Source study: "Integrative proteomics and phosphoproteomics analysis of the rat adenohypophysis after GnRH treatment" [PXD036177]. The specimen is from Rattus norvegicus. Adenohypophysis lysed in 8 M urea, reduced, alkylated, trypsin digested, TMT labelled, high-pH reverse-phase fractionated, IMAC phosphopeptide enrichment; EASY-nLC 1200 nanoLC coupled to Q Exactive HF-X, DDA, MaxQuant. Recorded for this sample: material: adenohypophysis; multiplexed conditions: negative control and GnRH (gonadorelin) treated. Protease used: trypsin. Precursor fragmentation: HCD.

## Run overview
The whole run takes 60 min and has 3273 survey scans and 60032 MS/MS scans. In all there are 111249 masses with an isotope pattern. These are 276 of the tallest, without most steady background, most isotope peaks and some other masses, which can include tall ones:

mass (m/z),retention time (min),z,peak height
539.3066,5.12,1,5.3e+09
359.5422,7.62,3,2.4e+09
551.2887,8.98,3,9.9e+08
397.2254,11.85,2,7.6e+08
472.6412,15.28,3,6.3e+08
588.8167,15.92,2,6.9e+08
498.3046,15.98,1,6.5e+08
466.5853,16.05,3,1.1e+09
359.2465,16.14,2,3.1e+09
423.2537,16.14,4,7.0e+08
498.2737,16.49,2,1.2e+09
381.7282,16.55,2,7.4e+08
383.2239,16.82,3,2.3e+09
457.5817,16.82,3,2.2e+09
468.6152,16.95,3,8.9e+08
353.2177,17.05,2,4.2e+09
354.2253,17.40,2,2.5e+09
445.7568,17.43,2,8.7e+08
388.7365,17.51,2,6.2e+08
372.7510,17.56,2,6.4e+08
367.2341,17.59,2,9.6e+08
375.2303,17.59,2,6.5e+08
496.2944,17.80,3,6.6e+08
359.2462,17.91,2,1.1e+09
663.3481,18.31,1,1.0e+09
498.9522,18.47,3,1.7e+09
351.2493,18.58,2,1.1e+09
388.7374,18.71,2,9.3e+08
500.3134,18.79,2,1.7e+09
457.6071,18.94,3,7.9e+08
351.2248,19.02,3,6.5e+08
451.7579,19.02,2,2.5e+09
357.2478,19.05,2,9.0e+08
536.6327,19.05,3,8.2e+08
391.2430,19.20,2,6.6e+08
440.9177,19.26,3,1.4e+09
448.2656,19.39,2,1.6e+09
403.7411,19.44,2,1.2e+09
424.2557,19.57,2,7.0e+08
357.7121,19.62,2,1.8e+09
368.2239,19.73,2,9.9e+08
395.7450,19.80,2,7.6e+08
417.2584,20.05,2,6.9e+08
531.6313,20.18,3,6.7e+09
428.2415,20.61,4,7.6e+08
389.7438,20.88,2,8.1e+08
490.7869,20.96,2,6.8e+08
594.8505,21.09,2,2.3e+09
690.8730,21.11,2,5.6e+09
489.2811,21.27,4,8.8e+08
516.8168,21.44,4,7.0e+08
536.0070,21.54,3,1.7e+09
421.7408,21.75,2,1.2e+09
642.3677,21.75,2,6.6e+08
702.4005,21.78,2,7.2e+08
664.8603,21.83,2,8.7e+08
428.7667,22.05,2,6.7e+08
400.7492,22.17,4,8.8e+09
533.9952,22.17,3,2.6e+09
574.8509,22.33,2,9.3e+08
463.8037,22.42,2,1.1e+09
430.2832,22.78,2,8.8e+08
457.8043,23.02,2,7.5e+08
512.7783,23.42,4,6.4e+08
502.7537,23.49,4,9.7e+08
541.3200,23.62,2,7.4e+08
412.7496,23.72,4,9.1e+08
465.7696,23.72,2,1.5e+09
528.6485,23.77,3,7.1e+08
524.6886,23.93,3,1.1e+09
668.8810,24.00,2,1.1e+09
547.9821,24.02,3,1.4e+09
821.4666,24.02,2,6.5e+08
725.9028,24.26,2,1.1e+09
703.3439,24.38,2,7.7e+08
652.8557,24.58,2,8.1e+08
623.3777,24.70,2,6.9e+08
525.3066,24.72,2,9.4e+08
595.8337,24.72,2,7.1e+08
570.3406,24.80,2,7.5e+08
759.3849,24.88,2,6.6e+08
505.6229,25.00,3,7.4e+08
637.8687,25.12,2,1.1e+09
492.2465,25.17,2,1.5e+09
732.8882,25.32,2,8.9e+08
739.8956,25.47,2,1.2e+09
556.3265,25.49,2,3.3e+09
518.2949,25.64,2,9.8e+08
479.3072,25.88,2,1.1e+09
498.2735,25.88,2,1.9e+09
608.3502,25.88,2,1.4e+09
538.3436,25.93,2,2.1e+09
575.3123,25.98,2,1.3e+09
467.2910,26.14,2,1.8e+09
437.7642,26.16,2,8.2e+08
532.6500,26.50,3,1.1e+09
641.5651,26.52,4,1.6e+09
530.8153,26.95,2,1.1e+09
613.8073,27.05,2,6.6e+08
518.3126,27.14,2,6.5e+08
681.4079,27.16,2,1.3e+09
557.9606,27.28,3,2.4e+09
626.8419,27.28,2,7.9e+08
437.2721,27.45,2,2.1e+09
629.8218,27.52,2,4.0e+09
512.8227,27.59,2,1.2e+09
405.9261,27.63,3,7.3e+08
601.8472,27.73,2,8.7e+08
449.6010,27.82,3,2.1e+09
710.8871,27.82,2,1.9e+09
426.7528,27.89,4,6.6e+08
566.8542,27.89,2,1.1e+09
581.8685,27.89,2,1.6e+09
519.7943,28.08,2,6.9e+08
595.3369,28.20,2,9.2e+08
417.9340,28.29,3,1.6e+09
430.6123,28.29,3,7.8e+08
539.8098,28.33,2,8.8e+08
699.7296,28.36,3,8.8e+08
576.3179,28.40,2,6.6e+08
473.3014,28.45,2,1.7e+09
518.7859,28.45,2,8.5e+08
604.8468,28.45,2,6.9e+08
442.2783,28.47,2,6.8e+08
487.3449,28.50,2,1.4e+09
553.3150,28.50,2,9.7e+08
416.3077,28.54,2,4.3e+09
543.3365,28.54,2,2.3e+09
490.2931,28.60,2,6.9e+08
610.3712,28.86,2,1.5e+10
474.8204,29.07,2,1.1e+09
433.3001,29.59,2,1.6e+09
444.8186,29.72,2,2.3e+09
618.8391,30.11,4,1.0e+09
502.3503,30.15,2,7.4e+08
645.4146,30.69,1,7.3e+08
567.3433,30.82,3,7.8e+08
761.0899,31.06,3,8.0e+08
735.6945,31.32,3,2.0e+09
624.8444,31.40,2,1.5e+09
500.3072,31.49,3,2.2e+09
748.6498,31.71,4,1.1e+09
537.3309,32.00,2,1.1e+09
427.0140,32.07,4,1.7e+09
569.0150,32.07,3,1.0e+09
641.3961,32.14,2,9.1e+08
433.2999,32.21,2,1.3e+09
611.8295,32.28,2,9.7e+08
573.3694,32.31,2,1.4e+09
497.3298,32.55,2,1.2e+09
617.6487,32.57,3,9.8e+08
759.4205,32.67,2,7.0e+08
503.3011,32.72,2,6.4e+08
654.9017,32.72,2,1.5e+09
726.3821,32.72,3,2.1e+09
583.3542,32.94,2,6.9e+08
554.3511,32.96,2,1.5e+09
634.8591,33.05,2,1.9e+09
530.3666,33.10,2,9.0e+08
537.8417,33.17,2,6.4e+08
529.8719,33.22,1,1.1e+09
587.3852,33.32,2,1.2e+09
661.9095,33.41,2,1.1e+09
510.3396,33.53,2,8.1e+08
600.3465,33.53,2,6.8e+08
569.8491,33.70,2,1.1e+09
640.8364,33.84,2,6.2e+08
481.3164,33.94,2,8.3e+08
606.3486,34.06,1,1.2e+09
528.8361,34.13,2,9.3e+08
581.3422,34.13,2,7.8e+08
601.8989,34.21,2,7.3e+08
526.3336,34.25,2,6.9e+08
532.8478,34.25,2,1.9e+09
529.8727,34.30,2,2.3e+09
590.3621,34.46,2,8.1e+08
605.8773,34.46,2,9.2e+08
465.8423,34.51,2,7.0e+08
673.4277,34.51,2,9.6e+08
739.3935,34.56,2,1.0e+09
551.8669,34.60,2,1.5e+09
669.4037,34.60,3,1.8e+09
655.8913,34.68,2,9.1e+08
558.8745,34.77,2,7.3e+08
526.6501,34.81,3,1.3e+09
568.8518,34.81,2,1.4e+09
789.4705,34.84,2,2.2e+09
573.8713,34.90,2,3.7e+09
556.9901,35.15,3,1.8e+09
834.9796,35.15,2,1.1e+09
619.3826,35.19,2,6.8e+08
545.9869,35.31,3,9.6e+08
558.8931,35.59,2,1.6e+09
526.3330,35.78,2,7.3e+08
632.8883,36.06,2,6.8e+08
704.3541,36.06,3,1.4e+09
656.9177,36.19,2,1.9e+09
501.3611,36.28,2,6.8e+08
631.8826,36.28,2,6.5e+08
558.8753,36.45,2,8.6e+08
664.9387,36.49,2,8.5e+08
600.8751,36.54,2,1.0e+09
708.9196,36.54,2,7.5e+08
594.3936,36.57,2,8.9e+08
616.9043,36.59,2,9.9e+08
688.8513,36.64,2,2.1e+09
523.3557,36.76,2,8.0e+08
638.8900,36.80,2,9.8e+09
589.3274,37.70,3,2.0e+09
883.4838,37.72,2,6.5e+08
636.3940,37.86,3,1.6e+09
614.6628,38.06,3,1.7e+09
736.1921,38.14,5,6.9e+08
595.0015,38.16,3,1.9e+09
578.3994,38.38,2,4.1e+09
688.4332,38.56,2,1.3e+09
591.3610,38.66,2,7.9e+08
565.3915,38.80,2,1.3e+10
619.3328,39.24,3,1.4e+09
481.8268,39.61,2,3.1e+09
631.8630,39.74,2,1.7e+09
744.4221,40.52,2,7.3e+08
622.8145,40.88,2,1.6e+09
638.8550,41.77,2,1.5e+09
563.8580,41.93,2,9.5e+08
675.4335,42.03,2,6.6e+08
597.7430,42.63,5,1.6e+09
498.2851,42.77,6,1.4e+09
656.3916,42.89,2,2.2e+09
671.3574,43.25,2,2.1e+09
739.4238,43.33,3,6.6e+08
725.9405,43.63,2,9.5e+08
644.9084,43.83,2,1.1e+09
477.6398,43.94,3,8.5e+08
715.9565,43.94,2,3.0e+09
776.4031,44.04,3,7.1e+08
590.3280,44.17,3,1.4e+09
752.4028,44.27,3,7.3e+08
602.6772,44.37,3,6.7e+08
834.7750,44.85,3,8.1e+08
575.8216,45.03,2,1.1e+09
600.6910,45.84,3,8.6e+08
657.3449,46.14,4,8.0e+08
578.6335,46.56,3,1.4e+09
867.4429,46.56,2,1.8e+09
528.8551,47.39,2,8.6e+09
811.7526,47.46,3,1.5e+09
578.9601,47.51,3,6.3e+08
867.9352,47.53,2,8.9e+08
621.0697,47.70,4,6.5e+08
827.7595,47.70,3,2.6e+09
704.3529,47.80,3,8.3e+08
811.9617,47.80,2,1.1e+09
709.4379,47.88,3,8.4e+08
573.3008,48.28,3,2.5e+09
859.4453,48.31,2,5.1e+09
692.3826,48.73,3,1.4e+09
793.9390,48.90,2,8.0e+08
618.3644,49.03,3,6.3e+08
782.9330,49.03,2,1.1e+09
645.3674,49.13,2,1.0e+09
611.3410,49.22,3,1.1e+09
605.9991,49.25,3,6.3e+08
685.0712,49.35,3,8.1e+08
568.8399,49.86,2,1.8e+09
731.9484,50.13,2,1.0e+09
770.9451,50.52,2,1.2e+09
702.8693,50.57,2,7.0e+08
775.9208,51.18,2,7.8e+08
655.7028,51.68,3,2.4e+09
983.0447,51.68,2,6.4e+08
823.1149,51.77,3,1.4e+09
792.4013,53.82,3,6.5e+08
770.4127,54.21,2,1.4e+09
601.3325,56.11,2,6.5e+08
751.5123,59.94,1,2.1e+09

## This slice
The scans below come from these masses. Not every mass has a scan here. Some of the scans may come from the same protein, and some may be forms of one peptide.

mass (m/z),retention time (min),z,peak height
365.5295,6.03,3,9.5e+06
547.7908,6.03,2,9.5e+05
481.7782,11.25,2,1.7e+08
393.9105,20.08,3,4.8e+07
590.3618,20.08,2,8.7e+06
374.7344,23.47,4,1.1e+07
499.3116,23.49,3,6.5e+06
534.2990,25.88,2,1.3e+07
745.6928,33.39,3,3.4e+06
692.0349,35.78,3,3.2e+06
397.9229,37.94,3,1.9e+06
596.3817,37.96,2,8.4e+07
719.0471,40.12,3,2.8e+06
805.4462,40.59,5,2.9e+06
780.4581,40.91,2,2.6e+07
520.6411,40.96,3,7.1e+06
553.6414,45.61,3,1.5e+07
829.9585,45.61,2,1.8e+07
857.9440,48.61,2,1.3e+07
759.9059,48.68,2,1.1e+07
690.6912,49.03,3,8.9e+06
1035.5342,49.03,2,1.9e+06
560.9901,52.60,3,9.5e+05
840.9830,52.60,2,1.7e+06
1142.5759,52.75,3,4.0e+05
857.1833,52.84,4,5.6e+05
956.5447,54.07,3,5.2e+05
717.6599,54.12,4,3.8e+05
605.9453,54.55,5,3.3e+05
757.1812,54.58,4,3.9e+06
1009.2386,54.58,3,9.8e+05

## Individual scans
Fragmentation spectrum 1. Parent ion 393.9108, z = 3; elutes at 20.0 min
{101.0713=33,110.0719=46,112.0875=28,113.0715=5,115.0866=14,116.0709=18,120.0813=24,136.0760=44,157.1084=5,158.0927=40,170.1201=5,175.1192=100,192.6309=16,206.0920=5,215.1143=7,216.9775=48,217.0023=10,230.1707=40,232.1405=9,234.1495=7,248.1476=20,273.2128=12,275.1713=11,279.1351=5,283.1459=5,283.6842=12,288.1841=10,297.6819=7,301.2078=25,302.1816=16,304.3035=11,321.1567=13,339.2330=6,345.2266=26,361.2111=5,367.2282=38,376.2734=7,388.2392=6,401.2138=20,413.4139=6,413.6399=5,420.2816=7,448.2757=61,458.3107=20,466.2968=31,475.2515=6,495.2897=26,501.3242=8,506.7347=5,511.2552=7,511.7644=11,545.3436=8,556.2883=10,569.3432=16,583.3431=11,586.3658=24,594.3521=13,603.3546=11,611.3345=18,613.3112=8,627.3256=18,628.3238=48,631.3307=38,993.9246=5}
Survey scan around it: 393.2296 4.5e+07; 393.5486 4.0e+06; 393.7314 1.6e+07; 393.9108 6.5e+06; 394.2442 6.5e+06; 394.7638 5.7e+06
Proposed peptides:
1. [TMT6plex]-HQVQLLGR - 99%
Labelled peaks: 101.0713 imm. Q; 110.0719 imm. H; 112.0875 imm. R-17; 157.1084 y1-18; 158.0927 y1-17; 175.1192 y1; 215.1143 y2-17; 230.1707 cleaved tag; 232.1405 y2; 248.1476 b2^2; 297.6819 b3^2; 339.2330 a1; 345.2266 y3; 367.2282 b1; 388.2392 precursor-17^3; 458.3107 y4; 495.2897 b2; 569.3432 y5-17; 586.3658 y5; 594.3521 b3

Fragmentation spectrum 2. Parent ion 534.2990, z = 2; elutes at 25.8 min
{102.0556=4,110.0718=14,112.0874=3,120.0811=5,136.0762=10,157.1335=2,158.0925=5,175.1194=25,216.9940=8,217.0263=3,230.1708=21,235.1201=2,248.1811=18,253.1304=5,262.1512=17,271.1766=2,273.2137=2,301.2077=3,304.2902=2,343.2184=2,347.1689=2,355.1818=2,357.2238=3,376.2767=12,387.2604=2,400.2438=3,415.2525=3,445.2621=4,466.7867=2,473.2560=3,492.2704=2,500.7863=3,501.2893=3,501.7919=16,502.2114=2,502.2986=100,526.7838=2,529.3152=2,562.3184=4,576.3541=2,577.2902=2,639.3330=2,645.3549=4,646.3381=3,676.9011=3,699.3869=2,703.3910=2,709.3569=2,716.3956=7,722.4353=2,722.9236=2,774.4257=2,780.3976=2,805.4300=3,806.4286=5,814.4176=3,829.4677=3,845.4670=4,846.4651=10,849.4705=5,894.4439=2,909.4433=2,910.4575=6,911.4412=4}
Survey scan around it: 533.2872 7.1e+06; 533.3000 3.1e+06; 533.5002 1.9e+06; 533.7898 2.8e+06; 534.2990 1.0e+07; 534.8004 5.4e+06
Proposed peptides:
1. [TMT6plex]-ANFM[Oxidation]AIR - 90%
Labelled peaks: 112.0874 imm. R-17; 120.0811 imm. F; 158.0925 y1-17; 175.1194 y1; 230.1708 cleaved tag; 271.1766 y2-17; 273.2137 a1; 301.2077 b1; 387.2604 a2; 415.2525 b2; 502.2986 precursor-64^2; 562.3184 b3; 645.3549 b4-64; 703.3910 y6-64; 709.3569 b4; 716.3956 b5-64; 780.3976 b5

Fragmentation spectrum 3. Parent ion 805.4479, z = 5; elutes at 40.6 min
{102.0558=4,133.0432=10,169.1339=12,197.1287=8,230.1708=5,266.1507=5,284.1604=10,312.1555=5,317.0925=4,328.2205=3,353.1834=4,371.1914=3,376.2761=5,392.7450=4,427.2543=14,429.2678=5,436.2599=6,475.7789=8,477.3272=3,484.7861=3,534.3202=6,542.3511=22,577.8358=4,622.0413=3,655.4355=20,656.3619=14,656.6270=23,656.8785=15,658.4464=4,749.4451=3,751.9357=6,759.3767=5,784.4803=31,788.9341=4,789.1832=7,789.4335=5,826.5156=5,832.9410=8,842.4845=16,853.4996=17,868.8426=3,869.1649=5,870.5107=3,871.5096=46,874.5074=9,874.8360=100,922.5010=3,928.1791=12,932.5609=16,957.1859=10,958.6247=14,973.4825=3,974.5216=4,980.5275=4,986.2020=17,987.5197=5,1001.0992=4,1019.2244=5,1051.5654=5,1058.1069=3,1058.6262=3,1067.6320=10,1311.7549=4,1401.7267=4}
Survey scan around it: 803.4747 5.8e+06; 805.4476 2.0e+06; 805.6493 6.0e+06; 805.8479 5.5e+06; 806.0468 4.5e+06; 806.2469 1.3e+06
Proposed peptides:
1. [TMT6plex]-QAILESPVSSC[Carbamidomethyl]PPELANHPDAQHK[TMT6plex]PGTILTK[TMT6plex] - 99%
Labelled peaks: 102.0558 imm. E; 133.0432 imm. C(cam); 169.1339 internal PV-28; 197.1287 internal PV; 230.1708 cleaved tag; 266.1507 internal SPV-18; 284.1604 internal SPV; 371.1914 internal SPVS; 376.2761 y1; 427.2543 internal AILE; 429.2678 b2; 477.3272 y2; 542.3511 b3; 622.0413 y13^3; 655.4355 b4; 658.4464 y8^2; 784.4803 b5; 826.5156 y11^2; 842.4845 y19^3; 853.4996 b6-18; 871.5096 b6; 874.8360 y20^3; 928.1791 y21^3; 932.5609 y13^2; 957.1859 y22^3; 958.6247 y7; 986.2020 y23^3; 1001.0992 y14^2; 1019.2244 y24^3; 1051.5654 y25^3; 1058.1069 y15^2; 1067.6320 b8; 1311.7549 y20^2; 1401.7267 b11

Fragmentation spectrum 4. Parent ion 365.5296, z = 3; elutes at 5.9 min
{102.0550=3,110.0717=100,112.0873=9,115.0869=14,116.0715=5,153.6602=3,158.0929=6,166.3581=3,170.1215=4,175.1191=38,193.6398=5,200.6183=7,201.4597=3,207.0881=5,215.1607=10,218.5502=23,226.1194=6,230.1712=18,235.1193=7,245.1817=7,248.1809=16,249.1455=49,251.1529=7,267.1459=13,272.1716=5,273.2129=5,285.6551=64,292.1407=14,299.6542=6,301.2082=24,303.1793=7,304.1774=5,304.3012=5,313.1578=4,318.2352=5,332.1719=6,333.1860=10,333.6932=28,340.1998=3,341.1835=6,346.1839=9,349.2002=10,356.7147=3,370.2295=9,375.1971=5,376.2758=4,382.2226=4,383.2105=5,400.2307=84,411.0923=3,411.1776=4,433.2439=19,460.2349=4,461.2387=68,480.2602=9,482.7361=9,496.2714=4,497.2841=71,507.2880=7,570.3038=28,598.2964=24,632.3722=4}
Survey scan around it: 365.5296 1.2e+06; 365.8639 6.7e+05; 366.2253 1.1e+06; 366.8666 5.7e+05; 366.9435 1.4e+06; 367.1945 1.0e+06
Proposed peptides:
1. [TMT6plex]-AC[Carbamidomethyl]HPPQR - 99%
Labelled peaks: 110.0717 imm. H; 112.0873 imm. R-17; 158.0929 y1-17; 175.1191 y1; 200.6183 y3^2; 226.1194 internal PQ; 230.1712 cleaved tag; 235.1193 internal HP; 249.1455 y4^2; 273.2129 a1; 299.6542 b3^2; 301.2082 b1; 303.1793 y2; 332.1719 internal HPP; 382.2226 y3-18; 400.2307 y3; 433.2439 a2; 461.2387 b2; 480.2602 y4-17; 497.2841 y4; 570.3038 a3; 598.2964 b3

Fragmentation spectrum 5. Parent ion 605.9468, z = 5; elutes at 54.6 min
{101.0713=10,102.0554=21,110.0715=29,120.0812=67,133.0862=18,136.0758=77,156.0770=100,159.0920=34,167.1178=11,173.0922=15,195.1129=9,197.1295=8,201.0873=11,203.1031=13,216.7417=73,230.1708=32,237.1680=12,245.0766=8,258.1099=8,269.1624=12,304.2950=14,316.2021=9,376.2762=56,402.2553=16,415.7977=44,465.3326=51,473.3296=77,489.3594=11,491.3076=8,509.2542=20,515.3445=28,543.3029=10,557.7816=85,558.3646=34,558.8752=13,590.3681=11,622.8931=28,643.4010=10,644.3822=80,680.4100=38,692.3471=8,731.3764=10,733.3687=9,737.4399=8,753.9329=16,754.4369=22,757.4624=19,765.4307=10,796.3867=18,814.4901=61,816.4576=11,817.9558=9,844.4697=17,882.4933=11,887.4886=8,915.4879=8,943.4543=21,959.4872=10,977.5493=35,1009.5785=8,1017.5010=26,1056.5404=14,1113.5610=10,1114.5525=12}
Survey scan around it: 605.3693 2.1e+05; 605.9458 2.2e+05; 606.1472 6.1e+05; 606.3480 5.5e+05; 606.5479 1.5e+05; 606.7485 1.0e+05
Proposed peptides:
1. [TMT6plex]-TAIELGYLTAEQFDEWVK[TMT6plex]PK[TMT6plex] - 99%
Labelled peaks: 101.0713 imm. Q; 102.0554 imm. E; 120.0812 imm. F; 136.0758 imm. Y; 159.0920 imm. W; 173.0922 internal TA; 201.0873 internal AE; 230.1708 cleaved tag; 237.1680 y2^2; 245.0766 internal DE; 258.1099 internal EQ; 376.2762 y1; 402.2553 b2; 415.7977 y3^2; 465.3326 y4^2; 473.3296 y2; 515.3445 b3; 558.3646 y5^2; 622.8931 y6^2; 644.3822 b4; 680.4100 y7^2; 753.9329 y8^2; 754.4369 y8^2+i; 757.4624 b5; 814.4901 b6; 882.4933 y10^2; 977.5493 b7

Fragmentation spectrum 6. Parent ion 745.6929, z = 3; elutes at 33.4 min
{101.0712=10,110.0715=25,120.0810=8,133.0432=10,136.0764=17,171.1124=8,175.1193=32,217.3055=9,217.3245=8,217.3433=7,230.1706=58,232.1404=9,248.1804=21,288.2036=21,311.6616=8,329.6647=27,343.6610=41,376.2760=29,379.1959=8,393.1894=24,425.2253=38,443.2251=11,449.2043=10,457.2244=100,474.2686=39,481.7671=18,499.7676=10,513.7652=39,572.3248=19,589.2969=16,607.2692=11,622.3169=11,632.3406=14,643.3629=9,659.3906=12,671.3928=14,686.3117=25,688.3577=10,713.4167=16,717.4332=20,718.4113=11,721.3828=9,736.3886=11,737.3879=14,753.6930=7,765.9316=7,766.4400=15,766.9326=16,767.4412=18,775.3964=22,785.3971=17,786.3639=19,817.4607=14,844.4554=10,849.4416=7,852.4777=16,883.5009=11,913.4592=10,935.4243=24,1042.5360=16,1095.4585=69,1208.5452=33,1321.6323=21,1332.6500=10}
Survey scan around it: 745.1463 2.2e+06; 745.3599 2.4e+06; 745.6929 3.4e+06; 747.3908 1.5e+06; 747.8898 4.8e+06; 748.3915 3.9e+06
Proposed peptides:
1. [TMT6plex]-M[Oxidation]DGHVQLIC[Carbamidomethyl]C[Carbamidomethyl]SVDGEIR with an M+1 precursor - 98%
Labelled peaks: 101.0712 imm. Q; 110.0715 imm. H; 133.0432 imm. C(cam); 175.1193 y1; 230.1706 cleaved tag; 288.2036 y2; 343.6610 b4^2; 379.1959 y7-18^2; 393.1894 b5^2; 457.2244 b6^2; 474.2686 y4; 513.7652 b7^2; 589.2969 y5; 622.3169 b4-64; 686.3117 b4; 688.3577 y6; 721.3828 b5-64; 775.3964 y7; 849.4416 b6-64; 935.4243 y8; 1095.4585 y9; 1208.5452 y10; 1321.6323 y11

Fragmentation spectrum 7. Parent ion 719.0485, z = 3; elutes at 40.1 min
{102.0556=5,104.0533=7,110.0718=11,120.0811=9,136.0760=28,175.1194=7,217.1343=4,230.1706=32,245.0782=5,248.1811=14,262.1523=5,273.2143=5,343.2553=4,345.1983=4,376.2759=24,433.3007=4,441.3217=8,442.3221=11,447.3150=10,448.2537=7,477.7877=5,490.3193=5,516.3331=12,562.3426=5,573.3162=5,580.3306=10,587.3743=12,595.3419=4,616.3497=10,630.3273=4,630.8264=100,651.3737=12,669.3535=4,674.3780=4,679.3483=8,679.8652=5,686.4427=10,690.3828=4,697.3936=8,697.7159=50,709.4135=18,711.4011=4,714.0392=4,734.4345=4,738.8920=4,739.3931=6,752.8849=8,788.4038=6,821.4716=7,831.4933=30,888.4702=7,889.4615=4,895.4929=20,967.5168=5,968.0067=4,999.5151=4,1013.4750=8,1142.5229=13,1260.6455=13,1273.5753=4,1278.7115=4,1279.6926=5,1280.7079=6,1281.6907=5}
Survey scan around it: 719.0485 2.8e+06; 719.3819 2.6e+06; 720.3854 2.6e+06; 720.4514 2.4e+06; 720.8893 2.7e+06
Proposed peptides:
1. [TMT6plex]-DRPPSSIYDPFAGM[Oxidation]K[TMT6plex] - 99%
Labelled peaks: 104.0533 imm. M; 120.0811 imm. F; 136.0760 imm. Y; 230.1706 cleaved tag; 345.1983 b1; 376.2759 y1; 448.2537 y6^2; 516.3331 y3-64; 573.3162 b8^2; 580.3306 y3; 587.3743 y4-64; 630.8264 b9^2; 651.3737 y4; 679.3483 b10^2; 697.7159 precursor-64^3; 752.8849 b11^2; 788.4038 b12^2; 831.4933 y6-64; 895.4929 y6; 1260.6455 b9

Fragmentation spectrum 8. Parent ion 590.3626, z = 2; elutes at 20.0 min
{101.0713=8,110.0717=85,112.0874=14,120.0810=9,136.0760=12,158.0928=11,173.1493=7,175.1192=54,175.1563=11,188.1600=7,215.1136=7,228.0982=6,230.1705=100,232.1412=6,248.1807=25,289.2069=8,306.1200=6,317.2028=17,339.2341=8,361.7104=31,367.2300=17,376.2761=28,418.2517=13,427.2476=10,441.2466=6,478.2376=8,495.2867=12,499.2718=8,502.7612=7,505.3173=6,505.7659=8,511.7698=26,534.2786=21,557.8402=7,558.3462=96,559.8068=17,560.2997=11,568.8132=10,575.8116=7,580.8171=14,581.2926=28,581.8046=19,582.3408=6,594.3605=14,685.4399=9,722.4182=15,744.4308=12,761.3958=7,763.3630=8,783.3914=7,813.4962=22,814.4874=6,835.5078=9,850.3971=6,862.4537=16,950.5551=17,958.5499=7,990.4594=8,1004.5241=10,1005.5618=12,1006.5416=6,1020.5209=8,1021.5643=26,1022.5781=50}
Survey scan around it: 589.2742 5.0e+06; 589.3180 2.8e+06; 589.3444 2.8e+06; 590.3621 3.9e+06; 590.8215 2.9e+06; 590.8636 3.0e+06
Same neutral mass as scan 1, in a different charge state and at about the same time. Recurring here: scan 1's b1, b2, b3, y1 and y2.
Proposed peptides:
1. [TMT6plex]-HQVQLLGR - 99%
Labelled peaks: 101.0713 imm. Q; 110.0717 imm. H; 112.0874 imm. R-17; 158.0928 y1-17; 175.1192 y1; 215.1136 y2-17; 230.1705 cleaved tag; 232.1412 y2; 339.2341 a1; 361.7104 b4^2; 367.2300 b1; 418.2517 b5^2; 495.2867 b2; 594.3605 b3; 685.4399 y6; 722.4182 b4; 813.4962 y7; 835.5078 b5

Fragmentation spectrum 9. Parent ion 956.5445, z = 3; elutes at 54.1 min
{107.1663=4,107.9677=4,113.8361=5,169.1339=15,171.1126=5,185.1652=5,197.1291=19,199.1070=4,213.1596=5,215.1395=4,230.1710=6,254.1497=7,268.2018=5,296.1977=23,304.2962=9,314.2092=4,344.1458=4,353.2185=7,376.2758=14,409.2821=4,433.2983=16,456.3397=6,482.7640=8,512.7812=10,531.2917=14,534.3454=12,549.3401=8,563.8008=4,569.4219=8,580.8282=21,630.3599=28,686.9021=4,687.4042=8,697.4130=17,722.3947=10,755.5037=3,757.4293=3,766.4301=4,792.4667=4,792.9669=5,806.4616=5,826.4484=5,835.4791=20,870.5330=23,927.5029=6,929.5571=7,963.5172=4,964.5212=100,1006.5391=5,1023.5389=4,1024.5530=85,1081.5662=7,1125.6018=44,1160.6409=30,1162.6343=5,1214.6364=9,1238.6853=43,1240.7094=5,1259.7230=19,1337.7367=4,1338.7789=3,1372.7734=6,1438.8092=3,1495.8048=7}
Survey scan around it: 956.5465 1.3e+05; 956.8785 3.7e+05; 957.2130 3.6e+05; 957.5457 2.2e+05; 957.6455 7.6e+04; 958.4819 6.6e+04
Proposed peptides:
1. [TMT6plex]-VTEYLEPVVLGTVITPTEYTGK[TMT6plex] - 99%
Labelled peaks: 169.1339 internal PV-28; 171.1126 internal LG; 185.1652 internal VL-28; 197.1291 internal PV; 199.1070 internal TP; 213.1596 internal VL; 215.1395 internal IT; 230.1710 cleaved tag; 296.1977 internal PVV; 314.2092 internal TVI; 376.2758 y1; 409.2821 internal PVVL; 433.2983 y2; 512.7812 y7^2; 534.3454 y3; 697.4130 y4; 722.3947 b4; 826.4484 y5; 835.4791 b5; 927.5029 y6; 964.5212 b6; 1006.5391 y7-18; 1024.5530 y7; 1125.6018 y8; 1160.6409 b8; 1238.6853 y9; 1259.7230 b9; 1438.8092 y11

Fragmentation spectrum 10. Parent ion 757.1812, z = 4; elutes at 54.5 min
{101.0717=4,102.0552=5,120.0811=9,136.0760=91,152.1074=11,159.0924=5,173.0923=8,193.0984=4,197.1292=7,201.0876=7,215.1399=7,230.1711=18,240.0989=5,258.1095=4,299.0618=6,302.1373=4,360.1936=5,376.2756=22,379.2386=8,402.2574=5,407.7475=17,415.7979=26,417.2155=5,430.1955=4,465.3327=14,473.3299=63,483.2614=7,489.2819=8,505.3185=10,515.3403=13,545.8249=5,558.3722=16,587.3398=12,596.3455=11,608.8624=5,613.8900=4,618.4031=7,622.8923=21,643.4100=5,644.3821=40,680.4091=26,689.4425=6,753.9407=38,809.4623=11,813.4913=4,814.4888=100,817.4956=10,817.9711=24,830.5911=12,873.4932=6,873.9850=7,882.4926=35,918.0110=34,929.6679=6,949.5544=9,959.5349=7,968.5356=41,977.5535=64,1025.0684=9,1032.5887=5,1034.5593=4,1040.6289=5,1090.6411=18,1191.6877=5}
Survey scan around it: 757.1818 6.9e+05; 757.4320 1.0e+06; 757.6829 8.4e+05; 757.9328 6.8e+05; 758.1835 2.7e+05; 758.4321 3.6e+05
The same neutral mass as scan 5, in a different charge state and at about the same time. Shared peaks include that scan's y2, y3^2, y4^2, y5^2, y6^2, y7^2, y8^2 and y10^2.
Proposed peptides:
1. [TMT6plex]-TAIELGYLTAEQFDEWVK[TMT6plex]PK[TMT6plex] - 99%
Labelled peaks: 101.0717 imm. Q; 102.0552 imm. E; 120.0811 imm. F; 136.0760 imm. Y; 159.0924 imm. W; 173.0923 internal TA; 197.1292 internal LT-18; 201.0876 internal AE; 215.1399 internal LT; 230.1711 cleaved tag; 240.0989 internal EQ-18; 258.1095 internal EQ; 302.1373 internal TAE; 376.2756 y1; 402.2574 b2; 415.7979 y3^2; 430.1955 internal TAEQ; 465.3327 y4^2; 473.3299 y2; 515.3403 b3; 558.3722 y5^2; 613.8900 y6-18^2; 622.8923 y6^2; 643.4100 internal WVK[TMT6plex]; 644.3821 b4; 680.4091 y7^2; 753.9407 y8^2; 809.4623 y9-17^2; 814.4888 b6; 817.9711 y9^2; 830.5911 y3; 873.4932 y10-18^2; 873.9850 y10-17^2; 882.4926 y10^2; 918.0110 y11^2; 949.5544 a7; 959.5349 b7-18; 968.5356 y12^2; 977.5535 b7; 1025.0684 y13^2; 1090.6411 b8; 1191.6877 b9

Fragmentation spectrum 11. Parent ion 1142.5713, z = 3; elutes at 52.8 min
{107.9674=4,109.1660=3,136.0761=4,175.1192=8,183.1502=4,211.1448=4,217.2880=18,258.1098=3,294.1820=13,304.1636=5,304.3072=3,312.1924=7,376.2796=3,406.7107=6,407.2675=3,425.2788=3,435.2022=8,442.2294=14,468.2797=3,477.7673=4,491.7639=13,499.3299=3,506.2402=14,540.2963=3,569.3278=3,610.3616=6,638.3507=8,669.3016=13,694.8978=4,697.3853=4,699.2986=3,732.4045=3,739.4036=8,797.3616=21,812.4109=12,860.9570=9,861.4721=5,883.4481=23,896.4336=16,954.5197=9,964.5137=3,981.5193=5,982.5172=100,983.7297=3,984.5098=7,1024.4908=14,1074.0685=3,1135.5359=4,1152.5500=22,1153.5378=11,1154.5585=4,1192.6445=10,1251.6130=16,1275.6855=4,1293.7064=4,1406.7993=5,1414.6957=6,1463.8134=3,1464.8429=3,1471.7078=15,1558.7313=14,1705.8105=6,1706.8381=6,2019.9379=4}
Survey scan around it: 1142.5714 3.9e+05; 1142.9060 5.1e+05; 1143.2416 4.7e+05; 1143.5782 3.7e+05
Proposed peptides:
1. [TMT6plex]-THTQDAVPLTLGQEFSGYVQQVQYAMER - 99%
Labelled peaks: 136.0761 imm. Y; 175.1192 y1; 183.1502 internal PL-28; 211.1448 internal PL; 258.1098 internal QE; 294.1820 internal PLT-18; 304.1636 y2; 312.1924 internal PLT; 406.7107 b5^2; 425.2788 internal PLTL; 435.2022 y3; 442.2294 b6^2; 468.2797 b2; 491.7639 b7^2; 506.2402 y4; 540.2963 b8^2; 569.3278 b3; 610.3616 internal PLTLGQ; 638.3507 b10-18^2; 669.3016 y5; 694.8978 b11-18^2; 697.3853 b4; 732.4045 b12^2; 797.3616 y6; 812.4109 b5; 860.9570 b14^2; 883.4481 b6; 896.4336 y7; 954.5197 a7; 964.5137 b7-18; 982.5172 b7; 1024.4908 y8; 1135.5359 y9-17; 1152.5500 y9; 1192.6445 b9; 1251.6130 y10; 1275.6855 b10-18; 1293.7064 b10; 1406.7993 b11; 1414.6957 y11; 1463.8134 b12; 1471.7078 y12; 1558.7313 y13; 1705.8105 y14; 2019.9379 y17

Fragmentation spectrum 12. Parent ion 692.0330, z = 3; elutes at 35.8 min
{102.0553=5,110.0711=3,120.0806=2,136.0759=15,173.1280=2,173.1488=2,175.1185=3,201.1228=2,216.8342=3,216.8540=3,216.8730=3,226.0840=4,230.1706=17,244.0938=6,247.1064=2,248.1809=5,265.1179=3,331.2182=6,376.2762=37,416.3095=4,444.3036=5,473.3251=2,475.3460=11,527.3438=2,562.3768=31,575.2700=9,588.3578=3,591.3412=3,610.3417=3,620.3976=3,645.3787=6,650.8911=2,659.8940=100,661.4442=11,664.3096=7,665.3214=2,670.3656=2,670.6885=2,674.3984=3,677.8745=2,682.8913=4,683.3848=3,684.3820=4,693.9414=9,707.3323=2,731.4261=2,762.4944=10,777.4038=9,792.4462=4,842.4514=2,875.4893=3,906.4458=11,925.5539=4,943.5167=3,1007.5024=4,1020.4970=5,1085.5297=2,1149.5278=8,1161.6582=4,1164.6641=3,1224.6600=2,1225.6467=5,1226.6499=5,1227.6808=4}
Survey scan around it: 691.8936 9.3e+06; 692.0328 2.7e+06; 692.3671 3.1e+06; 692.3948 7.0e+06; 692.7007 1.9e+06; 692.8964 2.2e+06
Proposed peptides:
1. [TMT6plex]-M[Oxidation]EGTLENEYTVSVK[TMT6plex] - 99%
Labelled peaks: 102.0553 imm. E; 136.0759 imm. Y; 230.1706 cleaved tag; 376.2762 y1; 475.3460 y2; 562.3768 y3; 661.4442 y4; 664.3096 b4; 762.4944 y5; 777.4038 b5; 842.4514 b6-64; 906.4458 b6; 925.5539 y6; 1020.4970 b7; 1085.5297 b8-64; 1149.5278 b8

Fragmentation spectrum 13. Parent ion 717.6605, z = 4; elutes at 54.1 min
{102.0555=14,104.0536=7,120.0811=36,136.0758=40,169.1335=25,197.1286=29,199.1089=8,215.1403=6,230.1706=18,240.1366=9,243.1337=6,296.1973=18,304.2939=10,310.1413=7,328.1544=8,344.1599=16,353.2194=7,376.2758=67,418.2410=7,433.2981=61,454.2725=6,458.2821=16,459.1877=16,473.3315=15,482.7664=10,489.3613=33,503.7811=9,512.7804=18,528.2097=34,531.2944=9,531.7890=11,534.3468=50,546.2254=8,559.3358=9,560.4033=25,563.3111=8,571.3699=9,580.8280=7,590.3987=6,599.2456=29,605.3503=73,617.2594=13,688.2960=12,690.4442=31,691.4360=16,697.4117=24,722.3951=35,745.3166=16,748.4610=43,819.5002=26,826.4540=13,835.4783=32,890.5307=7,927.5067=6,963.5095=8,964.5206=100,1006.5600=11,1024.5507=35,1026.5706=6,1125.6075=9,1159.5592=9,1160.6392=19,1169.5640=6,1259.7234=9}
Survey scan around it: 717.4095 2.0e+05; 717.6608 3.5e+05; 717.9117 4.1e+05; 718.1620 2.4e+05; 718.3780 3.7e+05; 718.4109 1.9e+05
Same neutral mass as scan 9, at another charge and at about the same time. Shared peaks include that scan's y2, y3, y4, y5, y6, y7, y7^2 and y8.
Proposed peptides:
1. [TMT6plex]-VTEYLEPVVLGTVITPTEYTGK[TMT6plex] - 98%
Labelled peaks: 102.0555 imm. E; 136.0758 imm. Y; 169.1335 internal PV-28; 197.1286 internal PV; 199.1089 internal TP; 215.1403 internal IT; 230.1706 cleaved tag; 243.1337 internal LE; 296.1973 internal PVV; 310.1413 internal PTE-18; 328.1544 internal PTE; 376.2758 y1; 433.2981 y2; 503.7811 y7-18^2; 512.7804 y7^2; 534.3468 y3; 559.3358 b3; 563.3111 y8^2; 697.4117 y4; 722.3951 b4; 826.4540 y5; 835.4783 b5; 927.5067 y6; 964.5206 b6; 1006.5600 y7-18; 1024.5507 y7; 1125.6075 y8; 1160.6392 b8; 1259.7234 b9

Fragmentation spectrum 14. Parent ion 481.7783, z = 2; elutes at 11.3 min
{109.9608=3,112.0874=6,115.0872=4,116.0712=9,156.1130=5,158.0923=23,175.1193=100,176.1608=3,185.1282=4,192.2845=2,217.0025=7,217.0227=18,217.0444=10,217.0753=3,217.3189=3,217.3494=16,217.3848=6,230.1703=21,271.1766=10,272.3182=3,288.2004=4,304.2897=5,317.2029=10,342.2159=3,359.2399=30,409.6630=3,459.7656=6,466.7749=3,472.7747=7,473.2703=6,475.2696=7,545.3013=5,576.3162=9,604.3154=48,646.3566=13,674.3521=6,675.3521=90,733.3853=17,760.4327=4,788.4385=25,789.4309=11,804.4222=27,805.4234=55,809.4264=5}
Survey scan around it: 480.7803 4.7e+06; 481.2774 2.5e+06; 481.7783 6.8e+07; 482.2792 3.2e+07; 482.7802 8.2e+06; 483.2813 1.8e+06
Proposed peptides:
1. [TMT6plex]-STGEAIR - 95%
Labelled peaks: 112.0874 imm. R-17; 158.0923 y1-17; 175.1193 y1; 185.1282 internal AI; 230.1703 cleaved tag; 271.1766 y2-17; 288.2004 y2; 317.2029 b1; 342.2159 y3-17; 359.2399 y3; 472.7747 precursor-18^2; 473.2703 precursor-17^2; 475.2696 b3; 545.3013 y5; 576.3162 a4; 604.3154 b4; 646.3566 y6; 675.3521 b5; 788.4385 b6

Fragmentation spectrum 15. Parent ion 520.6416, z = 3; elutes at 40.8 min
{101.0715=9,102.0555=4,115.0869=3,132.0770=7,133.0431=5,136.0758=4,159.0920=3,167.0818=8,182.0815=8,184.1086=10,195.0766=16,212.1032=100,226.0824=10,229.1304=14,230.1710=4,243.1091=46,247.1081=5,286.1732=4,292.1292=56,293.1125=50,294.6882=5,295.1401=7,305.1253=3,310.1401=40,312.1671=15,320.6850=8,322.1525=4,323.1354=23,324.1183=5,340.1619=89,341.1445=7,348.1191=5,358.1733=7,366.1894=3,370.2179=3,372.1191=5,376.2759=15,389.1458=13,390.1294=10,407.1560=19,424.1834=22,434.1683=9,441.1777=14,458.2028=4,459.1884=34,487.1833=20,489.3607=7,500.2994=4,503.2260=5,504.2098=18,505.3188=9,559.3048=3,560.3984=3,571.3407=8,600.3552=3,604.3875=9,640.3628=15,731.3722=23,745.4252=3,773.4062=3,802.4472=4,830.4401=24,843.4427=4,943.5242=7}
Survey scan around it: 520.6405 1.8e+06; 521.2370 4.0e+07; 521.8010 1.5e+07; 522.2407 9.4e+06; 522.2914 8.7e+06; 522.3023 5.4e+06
Proposed peptides:
1. [TMT6plex]-QLENELDLK[TMT6plex] - 90%
Labelled peaks: 101.0715 imm. Q; 102.0555 imm. E; 230.1710 cleaved tag; 376.2759 y1; 489.3607 y2; 600.3552 b3; 604.3875 y3; 843.4427 b5; 943.5242 y6-17

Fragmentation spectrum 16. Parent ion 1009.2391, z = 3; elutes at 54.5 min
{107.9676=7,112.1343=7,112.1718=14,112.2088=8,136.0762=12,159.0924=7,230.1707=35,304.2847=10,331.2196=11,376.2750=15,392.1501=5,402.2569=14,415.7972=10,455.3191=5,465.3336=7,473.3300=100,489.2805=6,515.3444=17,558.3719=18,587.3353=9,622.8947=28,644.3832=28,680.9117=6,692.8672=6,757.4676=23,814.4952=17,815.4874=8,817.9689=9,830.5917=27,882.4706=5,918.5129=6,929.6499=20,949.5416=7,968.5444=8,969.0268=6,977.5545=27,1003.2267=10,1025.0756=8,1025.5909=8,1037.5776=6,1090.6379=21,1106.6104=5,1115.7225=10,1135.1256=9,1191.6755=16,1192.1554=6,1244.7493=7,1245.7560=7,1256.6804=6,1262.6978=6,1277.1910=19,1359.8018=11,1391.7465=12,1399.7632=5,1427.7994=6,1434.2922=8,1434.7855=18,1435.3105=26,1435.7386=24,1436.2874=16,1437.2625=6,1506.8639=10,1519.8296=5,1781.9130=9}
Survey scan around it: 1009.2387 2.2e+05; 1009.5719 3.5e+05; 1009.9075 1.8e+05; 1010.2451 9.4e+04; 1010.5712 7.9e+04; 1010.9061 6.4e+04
Same neutral mass as scan 10, in a different charge state and at about the same time. Recurring here: scan 10's y3, y3^2, y4^2, y5^2, y6^2, y9^2, y12^2 and y13^2.
Proposed peptides:
1. [TMT6plex]-TAIELGYLTAEQFDEWVK[TMT6plex]PK[TMT6plex] - 99%
Labelled peaks: 136.0762 imm. Y; 159.0924 imm. W; 230.1707 cleaved tag; 331.2196 b1; 376.2750 y1; 402.2569 b2; 415.7972 y3^2; 455.3191 y2-18; 465.3336 y4^2; 473.3300 y2; 515.3444 b3; 558.3719 y5^2; 622.8947 y6^2; 644.3832 b4; 757.4676 b5; 814.4952 b6; 817.9689 y9^2; 830.5917 y3; 929.6499 y4; 968.5444 y12^2; 977.5545 b7; 1003.2267 precursor-18^3; 1025.0756 y13^2; 1090.6379 b8; 1106.6104 y14^2; 1115.7225 y5; 1135.1256 y15^2; 1191.6755 b9; 1277.1910 b18^2; 1359.8018 y7; 1391.7465 b11; 1506.8639 y8; 1519.8296 b12; 1781.9130 b14

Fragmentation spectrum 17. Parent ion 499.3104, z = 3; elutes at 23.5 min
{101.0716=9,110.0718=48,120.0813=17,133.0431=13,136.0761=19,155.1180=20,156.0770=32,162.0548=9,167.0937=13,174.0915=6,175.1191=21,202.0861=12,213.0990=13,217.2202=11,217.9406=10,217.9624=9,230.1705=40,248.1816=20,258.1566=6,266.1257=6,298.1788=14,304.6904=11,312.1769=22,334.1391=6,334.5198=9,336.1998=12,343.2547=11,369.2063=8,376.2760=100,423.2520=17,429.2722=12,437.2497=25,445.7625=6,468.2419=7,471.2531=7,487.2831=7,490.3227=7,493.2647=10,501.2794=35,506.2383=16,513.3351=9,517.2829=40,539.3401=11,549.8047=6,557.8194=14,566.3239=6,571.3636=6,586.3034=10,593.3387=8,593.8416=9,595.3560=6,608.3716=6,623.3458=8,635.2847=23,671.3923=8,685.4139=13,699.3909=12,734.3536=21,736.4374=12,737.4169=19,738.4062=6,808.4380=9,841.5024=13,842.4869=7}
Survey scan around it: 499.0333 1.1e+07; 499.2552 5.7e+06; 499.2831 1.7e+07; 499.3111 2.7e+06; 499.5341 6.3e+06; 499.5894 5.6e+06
Proposed peptides:
1. [TMT6plex]-VHAALVYHK[TMT6plex] - 85%
2. none of these - 15%
Labelled peaks: 110.0718 imm. H; 136.0761 imm. Y; 230.1705 cleaved tag; 304.6904 b4^2; 376.2760 y1; 513.3351 y2; 608.3716 b4

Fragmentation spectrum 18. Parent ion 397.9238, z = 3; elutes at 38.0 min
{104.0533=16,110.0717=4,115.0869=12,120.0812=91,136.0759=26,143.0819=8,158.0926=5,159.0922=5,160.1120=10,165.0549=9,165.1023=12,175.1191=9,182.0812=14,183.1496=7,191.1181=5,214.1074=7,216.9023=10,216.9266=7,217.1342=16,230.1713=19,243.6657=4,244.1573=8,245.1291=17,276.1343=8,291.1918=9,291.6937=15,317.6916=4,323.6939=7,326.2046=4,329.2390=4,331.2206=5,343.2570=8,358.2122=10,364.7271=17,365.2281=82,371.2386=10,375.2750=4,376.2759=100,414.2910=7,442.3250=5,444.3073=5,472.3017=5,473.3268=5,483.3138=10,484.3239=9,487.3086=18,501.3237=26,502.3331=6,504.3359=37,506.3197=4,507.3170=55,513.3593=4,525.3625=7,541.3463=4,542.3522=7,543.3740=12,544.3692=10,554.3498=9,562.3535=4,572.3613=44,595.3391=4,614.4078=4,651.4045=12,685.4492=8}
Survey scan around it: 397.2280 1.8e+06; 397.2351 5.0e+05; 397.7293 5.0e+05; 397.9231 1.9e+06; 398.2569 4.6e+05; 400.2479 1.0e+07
Proposed peptides:
1. [TMT6plex]-IASAIMK[TMT6plex] - 99%
Labelled peaks: 104.0533 imm. M; 230.1713 cleaved tag; 343.2570 b1; 376.2759 y1; 414.2910 b2; 473.3268 a3; 483.3138 b3-18; 501.3237 b3; 507.3170 y2; 544.3692 a4; 554.3498 b4-18; 572.3613 b4; 685.4492 b5

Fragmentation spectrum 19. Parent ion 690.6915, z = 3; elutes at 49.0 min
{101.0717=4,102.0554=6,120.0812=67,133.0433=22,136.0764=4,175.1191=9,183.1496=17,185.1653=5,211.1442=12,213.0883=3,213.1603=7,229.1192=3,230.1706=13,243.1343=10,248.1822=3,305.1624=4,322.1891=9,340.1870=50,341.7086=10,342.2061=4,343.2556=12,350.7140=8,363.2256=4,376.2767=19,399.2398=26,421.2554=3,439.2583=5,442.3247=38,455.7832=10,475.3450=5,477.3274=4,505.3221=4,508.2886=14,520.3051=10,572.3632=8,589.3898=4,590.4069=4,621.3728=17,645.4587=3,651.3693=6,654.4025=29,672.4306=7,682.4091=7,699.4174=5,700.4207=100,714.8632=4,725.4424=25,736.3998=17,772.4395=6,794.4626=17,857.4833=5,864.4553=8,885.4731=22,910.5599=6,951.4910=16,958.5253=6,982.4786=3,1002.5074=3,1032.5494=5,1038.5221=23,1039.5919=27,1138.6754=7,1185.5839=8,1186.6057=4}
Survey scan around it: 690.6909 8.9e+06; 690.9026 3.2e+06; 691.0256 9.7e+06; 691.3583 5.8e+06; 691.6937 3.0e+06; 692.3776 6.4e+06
Proposed peptides:
1. [TMT6plex]-LVPDAC[Carbamidomethyl]FSSQDLSVFR - 99%
Labelled peaks: 101.0717 imm. Q; 120.0812 imm. F; 133.0433 imm. C(cam); 175.1191 y1; 230.1706 cleaved tag; 305.1624 y2-17; 322.1891 y2; 343.2556 b1; 421.2554 y3; 442.3247 b2; 508.2886 y4; 621.3728 y5; 654.4025 b4; 725.4424 b5; 736.3998 y6; 864.4553 y7; 885.4731 b6; 951.4910 y8; 1032.5494 b7; 1038.5221 y9; 1185.5839 y10

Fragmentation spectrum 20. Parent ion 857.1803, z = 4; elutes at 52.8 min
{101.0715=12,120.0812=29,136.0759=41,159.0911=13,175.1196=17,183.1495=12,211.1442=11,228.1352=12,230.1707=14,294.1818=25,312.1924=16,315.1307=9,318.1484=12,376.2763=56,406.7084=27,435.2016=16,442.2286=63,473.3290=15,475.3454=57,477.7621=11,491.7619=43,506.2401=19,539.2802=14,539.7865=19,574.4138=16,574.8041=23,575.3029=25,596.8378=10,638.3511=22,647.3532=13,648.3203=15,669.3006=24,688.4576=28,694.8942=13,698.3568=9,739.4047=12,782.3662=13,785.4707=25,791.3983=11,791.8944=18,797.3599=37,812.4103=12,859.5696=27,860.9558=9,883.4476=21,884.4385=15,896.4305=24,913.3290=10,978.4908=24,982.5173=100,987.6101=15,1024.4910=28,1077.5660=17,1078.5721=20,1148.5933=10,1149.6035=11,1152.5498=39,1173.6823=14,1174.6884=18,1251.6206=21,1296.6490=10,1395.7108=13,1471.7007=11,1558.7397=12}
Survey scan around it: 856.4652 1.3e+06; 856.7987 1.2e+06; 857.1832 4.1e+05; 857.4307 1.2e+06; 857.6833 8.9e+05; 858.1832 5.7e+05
The same neutral mass as scan 11, at another charge and at about the same time. The peaks in common include that scan's y5, y6, y7, y8, y9, y10, y12 and y13.
Proposed peptides:
1. [TMT6plex]-THTQDAVPLTLGQEFSGYVQQVQYAMER - 99%
Labelled peaks: 101.0715 imm. Q; 120.0812 imm. F; 136.0759 imm. Y; 175.1196 y1; 183.1495 internal PL-28; 211.1442 internal PL; 228.1352 internal VQ; 230.1707 cleaved tag; 294.1818 internal PLT-18; 312.1924 internal PLT; 315.1307 internal QDA; 406.7084 b5^2; 435.2016 y3; 442.2286 b6^2; 491.7619 b7^2; 506.2401 y4; 596.8378 b9^2; 638.3511 b10-18^2; 647.3532 b10^2; 669.3006 y5; 694.8942 b11-18^2; 797.3599 y6; 812.4103 b5; 860.9558 b14^2; 883.4476 b6; 896.4305 y7; 982.5173 b7; 1024.4910 y8; 1152.5498 y9; 1251.6206 y10; 1471.7007 y12; 1558.7397 y13

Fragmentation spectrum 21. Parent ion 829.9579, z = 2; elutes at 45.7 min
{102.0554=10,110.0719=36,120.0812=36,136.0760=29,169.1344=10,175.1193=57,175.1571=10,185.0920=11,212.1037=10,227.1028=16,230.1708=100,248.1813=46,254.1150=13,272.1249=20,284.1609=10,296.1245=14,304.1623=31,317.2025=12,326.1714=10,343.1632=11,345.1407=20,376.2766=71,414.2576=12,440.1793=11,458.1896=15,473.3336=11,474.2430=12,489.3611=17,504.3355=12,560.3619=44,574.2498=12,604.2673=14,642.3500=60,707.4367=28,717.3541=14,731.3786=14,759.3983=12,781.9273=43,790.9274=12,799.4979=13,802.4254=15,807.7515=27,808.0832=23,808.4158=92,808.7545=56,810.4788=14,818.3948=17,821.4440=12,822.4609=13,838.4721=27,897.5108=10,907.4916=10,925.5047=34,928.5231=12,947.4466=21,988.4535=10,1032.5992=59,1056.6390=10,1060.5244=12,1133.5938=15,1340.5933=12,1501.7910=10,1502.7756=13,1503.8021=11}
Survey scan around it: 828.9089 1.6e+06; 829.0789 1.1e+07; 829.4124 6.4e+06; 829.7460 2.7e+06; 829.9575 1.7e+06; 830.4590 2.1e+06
Proposed peptides:
1. [TMT6plex]-EDSAVFYELK[TMT6plex] - 90%
Labelled peaks: 102.0554 imm. E; 120.0812 imm. F; 136.0760 imm. Y; 230.1708 cleaved tag; 376.2766 y1; 474.2430 b2; 489.3611 y2; 731.3786 b5; 821.4440 precursor-17^2

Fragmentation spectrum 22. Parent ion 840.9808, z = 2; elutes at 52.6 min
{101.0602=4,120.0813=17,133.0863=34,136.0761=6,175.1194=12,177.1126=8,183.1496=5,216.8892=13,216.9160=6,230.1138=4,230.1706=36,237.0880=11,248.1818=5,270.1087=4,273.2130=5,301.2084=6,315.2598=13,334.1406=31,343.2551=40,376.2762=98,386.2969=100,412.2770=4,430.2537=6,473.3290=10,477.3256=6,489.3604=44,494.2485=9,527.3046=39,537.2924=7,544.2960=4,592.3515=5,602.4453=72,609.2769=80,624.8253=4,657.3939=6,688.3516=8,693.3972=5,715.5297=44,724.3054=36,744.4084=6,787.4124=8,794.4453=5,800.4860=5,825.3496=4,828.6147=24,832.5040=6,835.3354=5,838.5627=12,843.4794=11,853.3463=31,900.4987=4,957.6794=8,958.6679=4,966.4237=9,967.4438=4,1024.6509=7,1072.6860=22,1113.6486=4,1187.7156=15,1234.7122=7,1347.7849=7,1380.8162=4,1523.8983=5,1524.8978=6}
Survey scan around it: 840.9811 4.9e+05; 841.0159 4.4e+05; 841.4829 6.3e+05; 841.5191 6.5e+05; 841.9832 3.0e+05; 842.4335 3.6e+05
Proposed peptides:
1. [TMT6plex]-IC[Trioxidation]DDELILIK[TMT6plex] - 90%
Labelled peaks: 230.1706 cleaved tag; 315.2598 a1; 343.2551 b1; 376.2762 y1; 489.3604 y2; 494.2485 b2; 602.4453 y3; 609.2769 b3; 715.5297 y4; 724.3054 b4; 825.3496 a5; 828.6147 y5; 835.3354 b5-18; 853.3463 b5; 966.4237 b6; 1072.6860 y7; 1187.7156 y8

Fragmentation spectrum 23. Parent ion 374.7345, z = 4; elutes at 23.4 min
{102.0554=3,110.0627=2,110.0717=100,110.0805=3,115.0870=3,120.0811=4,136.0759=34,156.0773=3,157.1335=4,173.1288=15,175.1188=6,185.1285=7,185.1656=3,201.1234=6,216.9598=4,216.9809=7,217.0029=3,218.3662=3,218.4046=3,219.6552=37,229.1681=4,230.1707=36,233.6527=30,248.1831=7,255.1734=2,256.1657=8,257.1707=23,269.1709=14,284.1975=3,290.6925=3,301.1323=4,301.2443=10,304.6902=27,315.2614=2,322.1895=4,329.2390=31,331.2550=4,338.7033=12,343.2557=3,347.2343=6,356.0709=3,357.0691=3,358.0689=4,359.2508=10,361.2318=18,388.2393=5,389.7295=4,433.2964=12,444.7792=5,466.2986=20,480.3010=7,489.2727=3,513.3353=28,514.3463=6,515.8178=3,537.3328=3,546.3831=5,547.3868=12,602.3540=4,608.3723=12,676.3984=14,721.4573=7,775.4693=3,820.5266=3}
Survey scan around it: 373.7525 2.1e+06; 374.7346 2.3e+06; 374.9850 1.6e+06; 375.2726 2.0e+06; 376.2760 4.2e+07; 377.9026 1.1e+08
Same neutral mass as scan 17, at another charge and at about the same time. The peaks in common include that scan's b4, b4^2 and y2.
Proposed peptides:
1. [TMT6plex]-VHAALVYHK[TMT6plex] - 99%
Labelled peaks: 110.0717 imm. H; 136.0759 imm. Y; 157.1335 internal AL-28; 185.1285 internal AL; 230.1707 cleaved tag; 233.6527 b2^2; 256.1657 internal AAL; 257.1707 y2^2; 269.1709 b3^2; 284.1975 internal ALV; 301.1323 internal YH; 301.2443 a1; 304.6902 b4^2; 329.2390 b1; 338.7033 y3^2; 359.2508 y1-17; 361.2318 b5^2; 388.2393 y4^2; 444.7792 y5^2; 466.2986 b2; 480.3010 y6^2; 513.3353 y2; 515.8178 y7^2; 537.3328 b3; 608.3723 b4; 676.3984 y3; 721.4573 b5; 775.4693 y4; 820.5266 b6

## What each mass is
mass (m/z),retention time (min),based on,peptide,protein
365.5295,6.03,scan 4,[TMT6plex]-AC[Carbamidomethyl]HPPQR,Pik3ap1
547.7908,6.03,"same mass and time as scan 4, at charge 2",[TMT6plex]-AC[Carbamidomethyl]HPPQR,Pik3ap1
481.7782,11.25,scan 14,[TMT6plex]-STGEAIR,Tcp1
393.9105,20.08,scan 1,[TMT6plex]-HQVQLLGR,Ddx23
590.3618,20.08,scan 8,[TMT6plex]-HQVQLLGR,Ddx23
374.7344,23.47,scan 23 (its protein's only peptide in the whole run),[TMT6plex]-VHAALVYHK[TMT6plex],Ppp1r8 (rests on one peptide)
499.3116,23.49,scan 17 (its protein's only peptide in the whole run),[TMT6plex]-VHAALVYHK[TMT6plex],Ppp1r8 (rests on one peptide)
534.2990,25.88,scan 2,[TMT6plex]-ANFM[Oxidation]AIR,Gosr1
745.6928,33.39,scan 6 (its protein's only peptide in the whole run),[TMT6plex]-M[Oxidation]DGHVQLIC[Carbamidomethyl]C[Carbamidomethyl]SVDGEIR with an M+1 precursor,Bbs2 (rests on one peptide)
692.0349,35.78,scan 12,[TMT6plex]-M[Oxidation]EGTLENEYTVSVK[TMT6plex],Pik3ap1
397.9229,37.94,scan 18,[TMT6plex]-IASAIMK[TMT6plex],Fh
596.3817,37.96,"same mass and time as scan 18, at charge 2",[TMT6plex]-IASAIMK[TMT6plex],Fh
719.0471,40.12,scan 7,[TMT6plex]-DRPPSSIYDPFAGM[Oxidation]K[TMT6plex],Pik3ap1
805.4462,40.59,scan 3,[TMT6plex]-QAILESPVSSC[Carbamidomethyl]PPELANHPDAQHK[TMT6plex]PGTILTK[TMT6plex],Ddx23
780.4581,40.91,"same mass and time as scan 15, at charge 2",[TMT6plex]-QLENELDLK[TMT6plex],Gosr1
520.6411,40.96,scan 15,[TMT6plex]-QLENELDLK[TMT6plex],Gosr1
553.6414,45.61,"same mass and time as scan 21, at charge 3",[TMT6plex]-EDSAVFYELK[TMT6plex],Ddx23
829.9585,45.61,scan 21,[TMT6plex]-EDSAVFYELK[TMT6plex],Ddx23
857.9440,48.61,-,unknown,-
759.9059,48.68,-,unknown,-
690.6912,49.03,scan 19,[TMT6plex]-LVPDAC[Carbamidomethyl]FSSQDLSVFR,Pik3ap1
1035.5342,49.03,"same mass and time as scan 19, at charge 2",[TMT6plex]-LVPDAC[Carbamidomethyl]FSSQDLSVFR,Pik3ap1
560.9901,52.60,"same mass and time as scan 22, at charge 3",[TMT6plex]-IC[Trioxidation]DDELILIK[TMT6plex],Tcp1
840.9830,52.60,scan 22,[TMT6plex]-IC[Trioxidation]DDELILIK[TMT6plex],Tcp1
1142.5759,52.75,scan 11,[TMT6plex]-THTQDAVPLTLGQEFSGYVQQVQYAMER,Fh
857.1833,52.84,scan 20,[TMT6plex]-THTQDAVPLTLGQEFSGYVQQVQYAMER,Fh
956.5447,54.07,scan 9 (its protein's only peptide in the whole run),[TMT6plex]-VTEYLEPVVLGTVITPTEYTGK[TMT6plex],Guf1 (rests on one peptide)
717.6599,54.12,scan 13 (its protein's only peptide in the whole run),[TMT6plex]-VTEYLEPVVLGTVITPTEYTGK[TMT6plex],Guf1 (rests on one peptide)
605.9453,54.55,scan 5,[TMT6plex]-TAIELGYLTAEQFDEWVK[TMT6plex]PK[TMT6plex],Fh
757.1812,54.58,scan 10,[TMT6plex]-TAIELGYLTAEQFDEWVK[TMT6plex]PK[TMT6plex],Fh
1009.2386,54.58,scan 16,[TMT6plex]-TAIELGYLTAEQFDEWVK[TMT6plex]PK[TMT6plex],Fh

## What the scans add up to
- Scans 1, 3, 8 and 21: 3 peptides of Probable ATP-dependent RNA helicase DDX23 (Ddx23, A6KC96). These scans cover residues 293-300 and 770-810 of its 819 residues.
- Scans 2 and 15: 2 peptides of Golgi SNAP receptor complex member 1 (Gosr1, Q62931). These scans cover residues 18-26 and 127-133 of its 250 residues.
- Scans 4, 7, 12 and 19: 4 peptides of Phosphoinositide-3-kinase adaptor protein 1 (Pik3ap1, F1M784). These scans cover residues 47-62, 91-97, 223-236 and 587-601 of its 812 residues.
- Scans 5, 10, 11, 16, 18 and 20: 3 peptides of Fumarate hydratase, mitochondrial (Fh, P14408). These scans cover residues 113-119, 231-258 and 482-501 of its 507 residues.
- Scans 14 and 22: 2 peptides of T-complex protein 1 subunit alpha (Tcp1, P28480). These scans cover residues 12-18 and 356-365 of its 556 residues.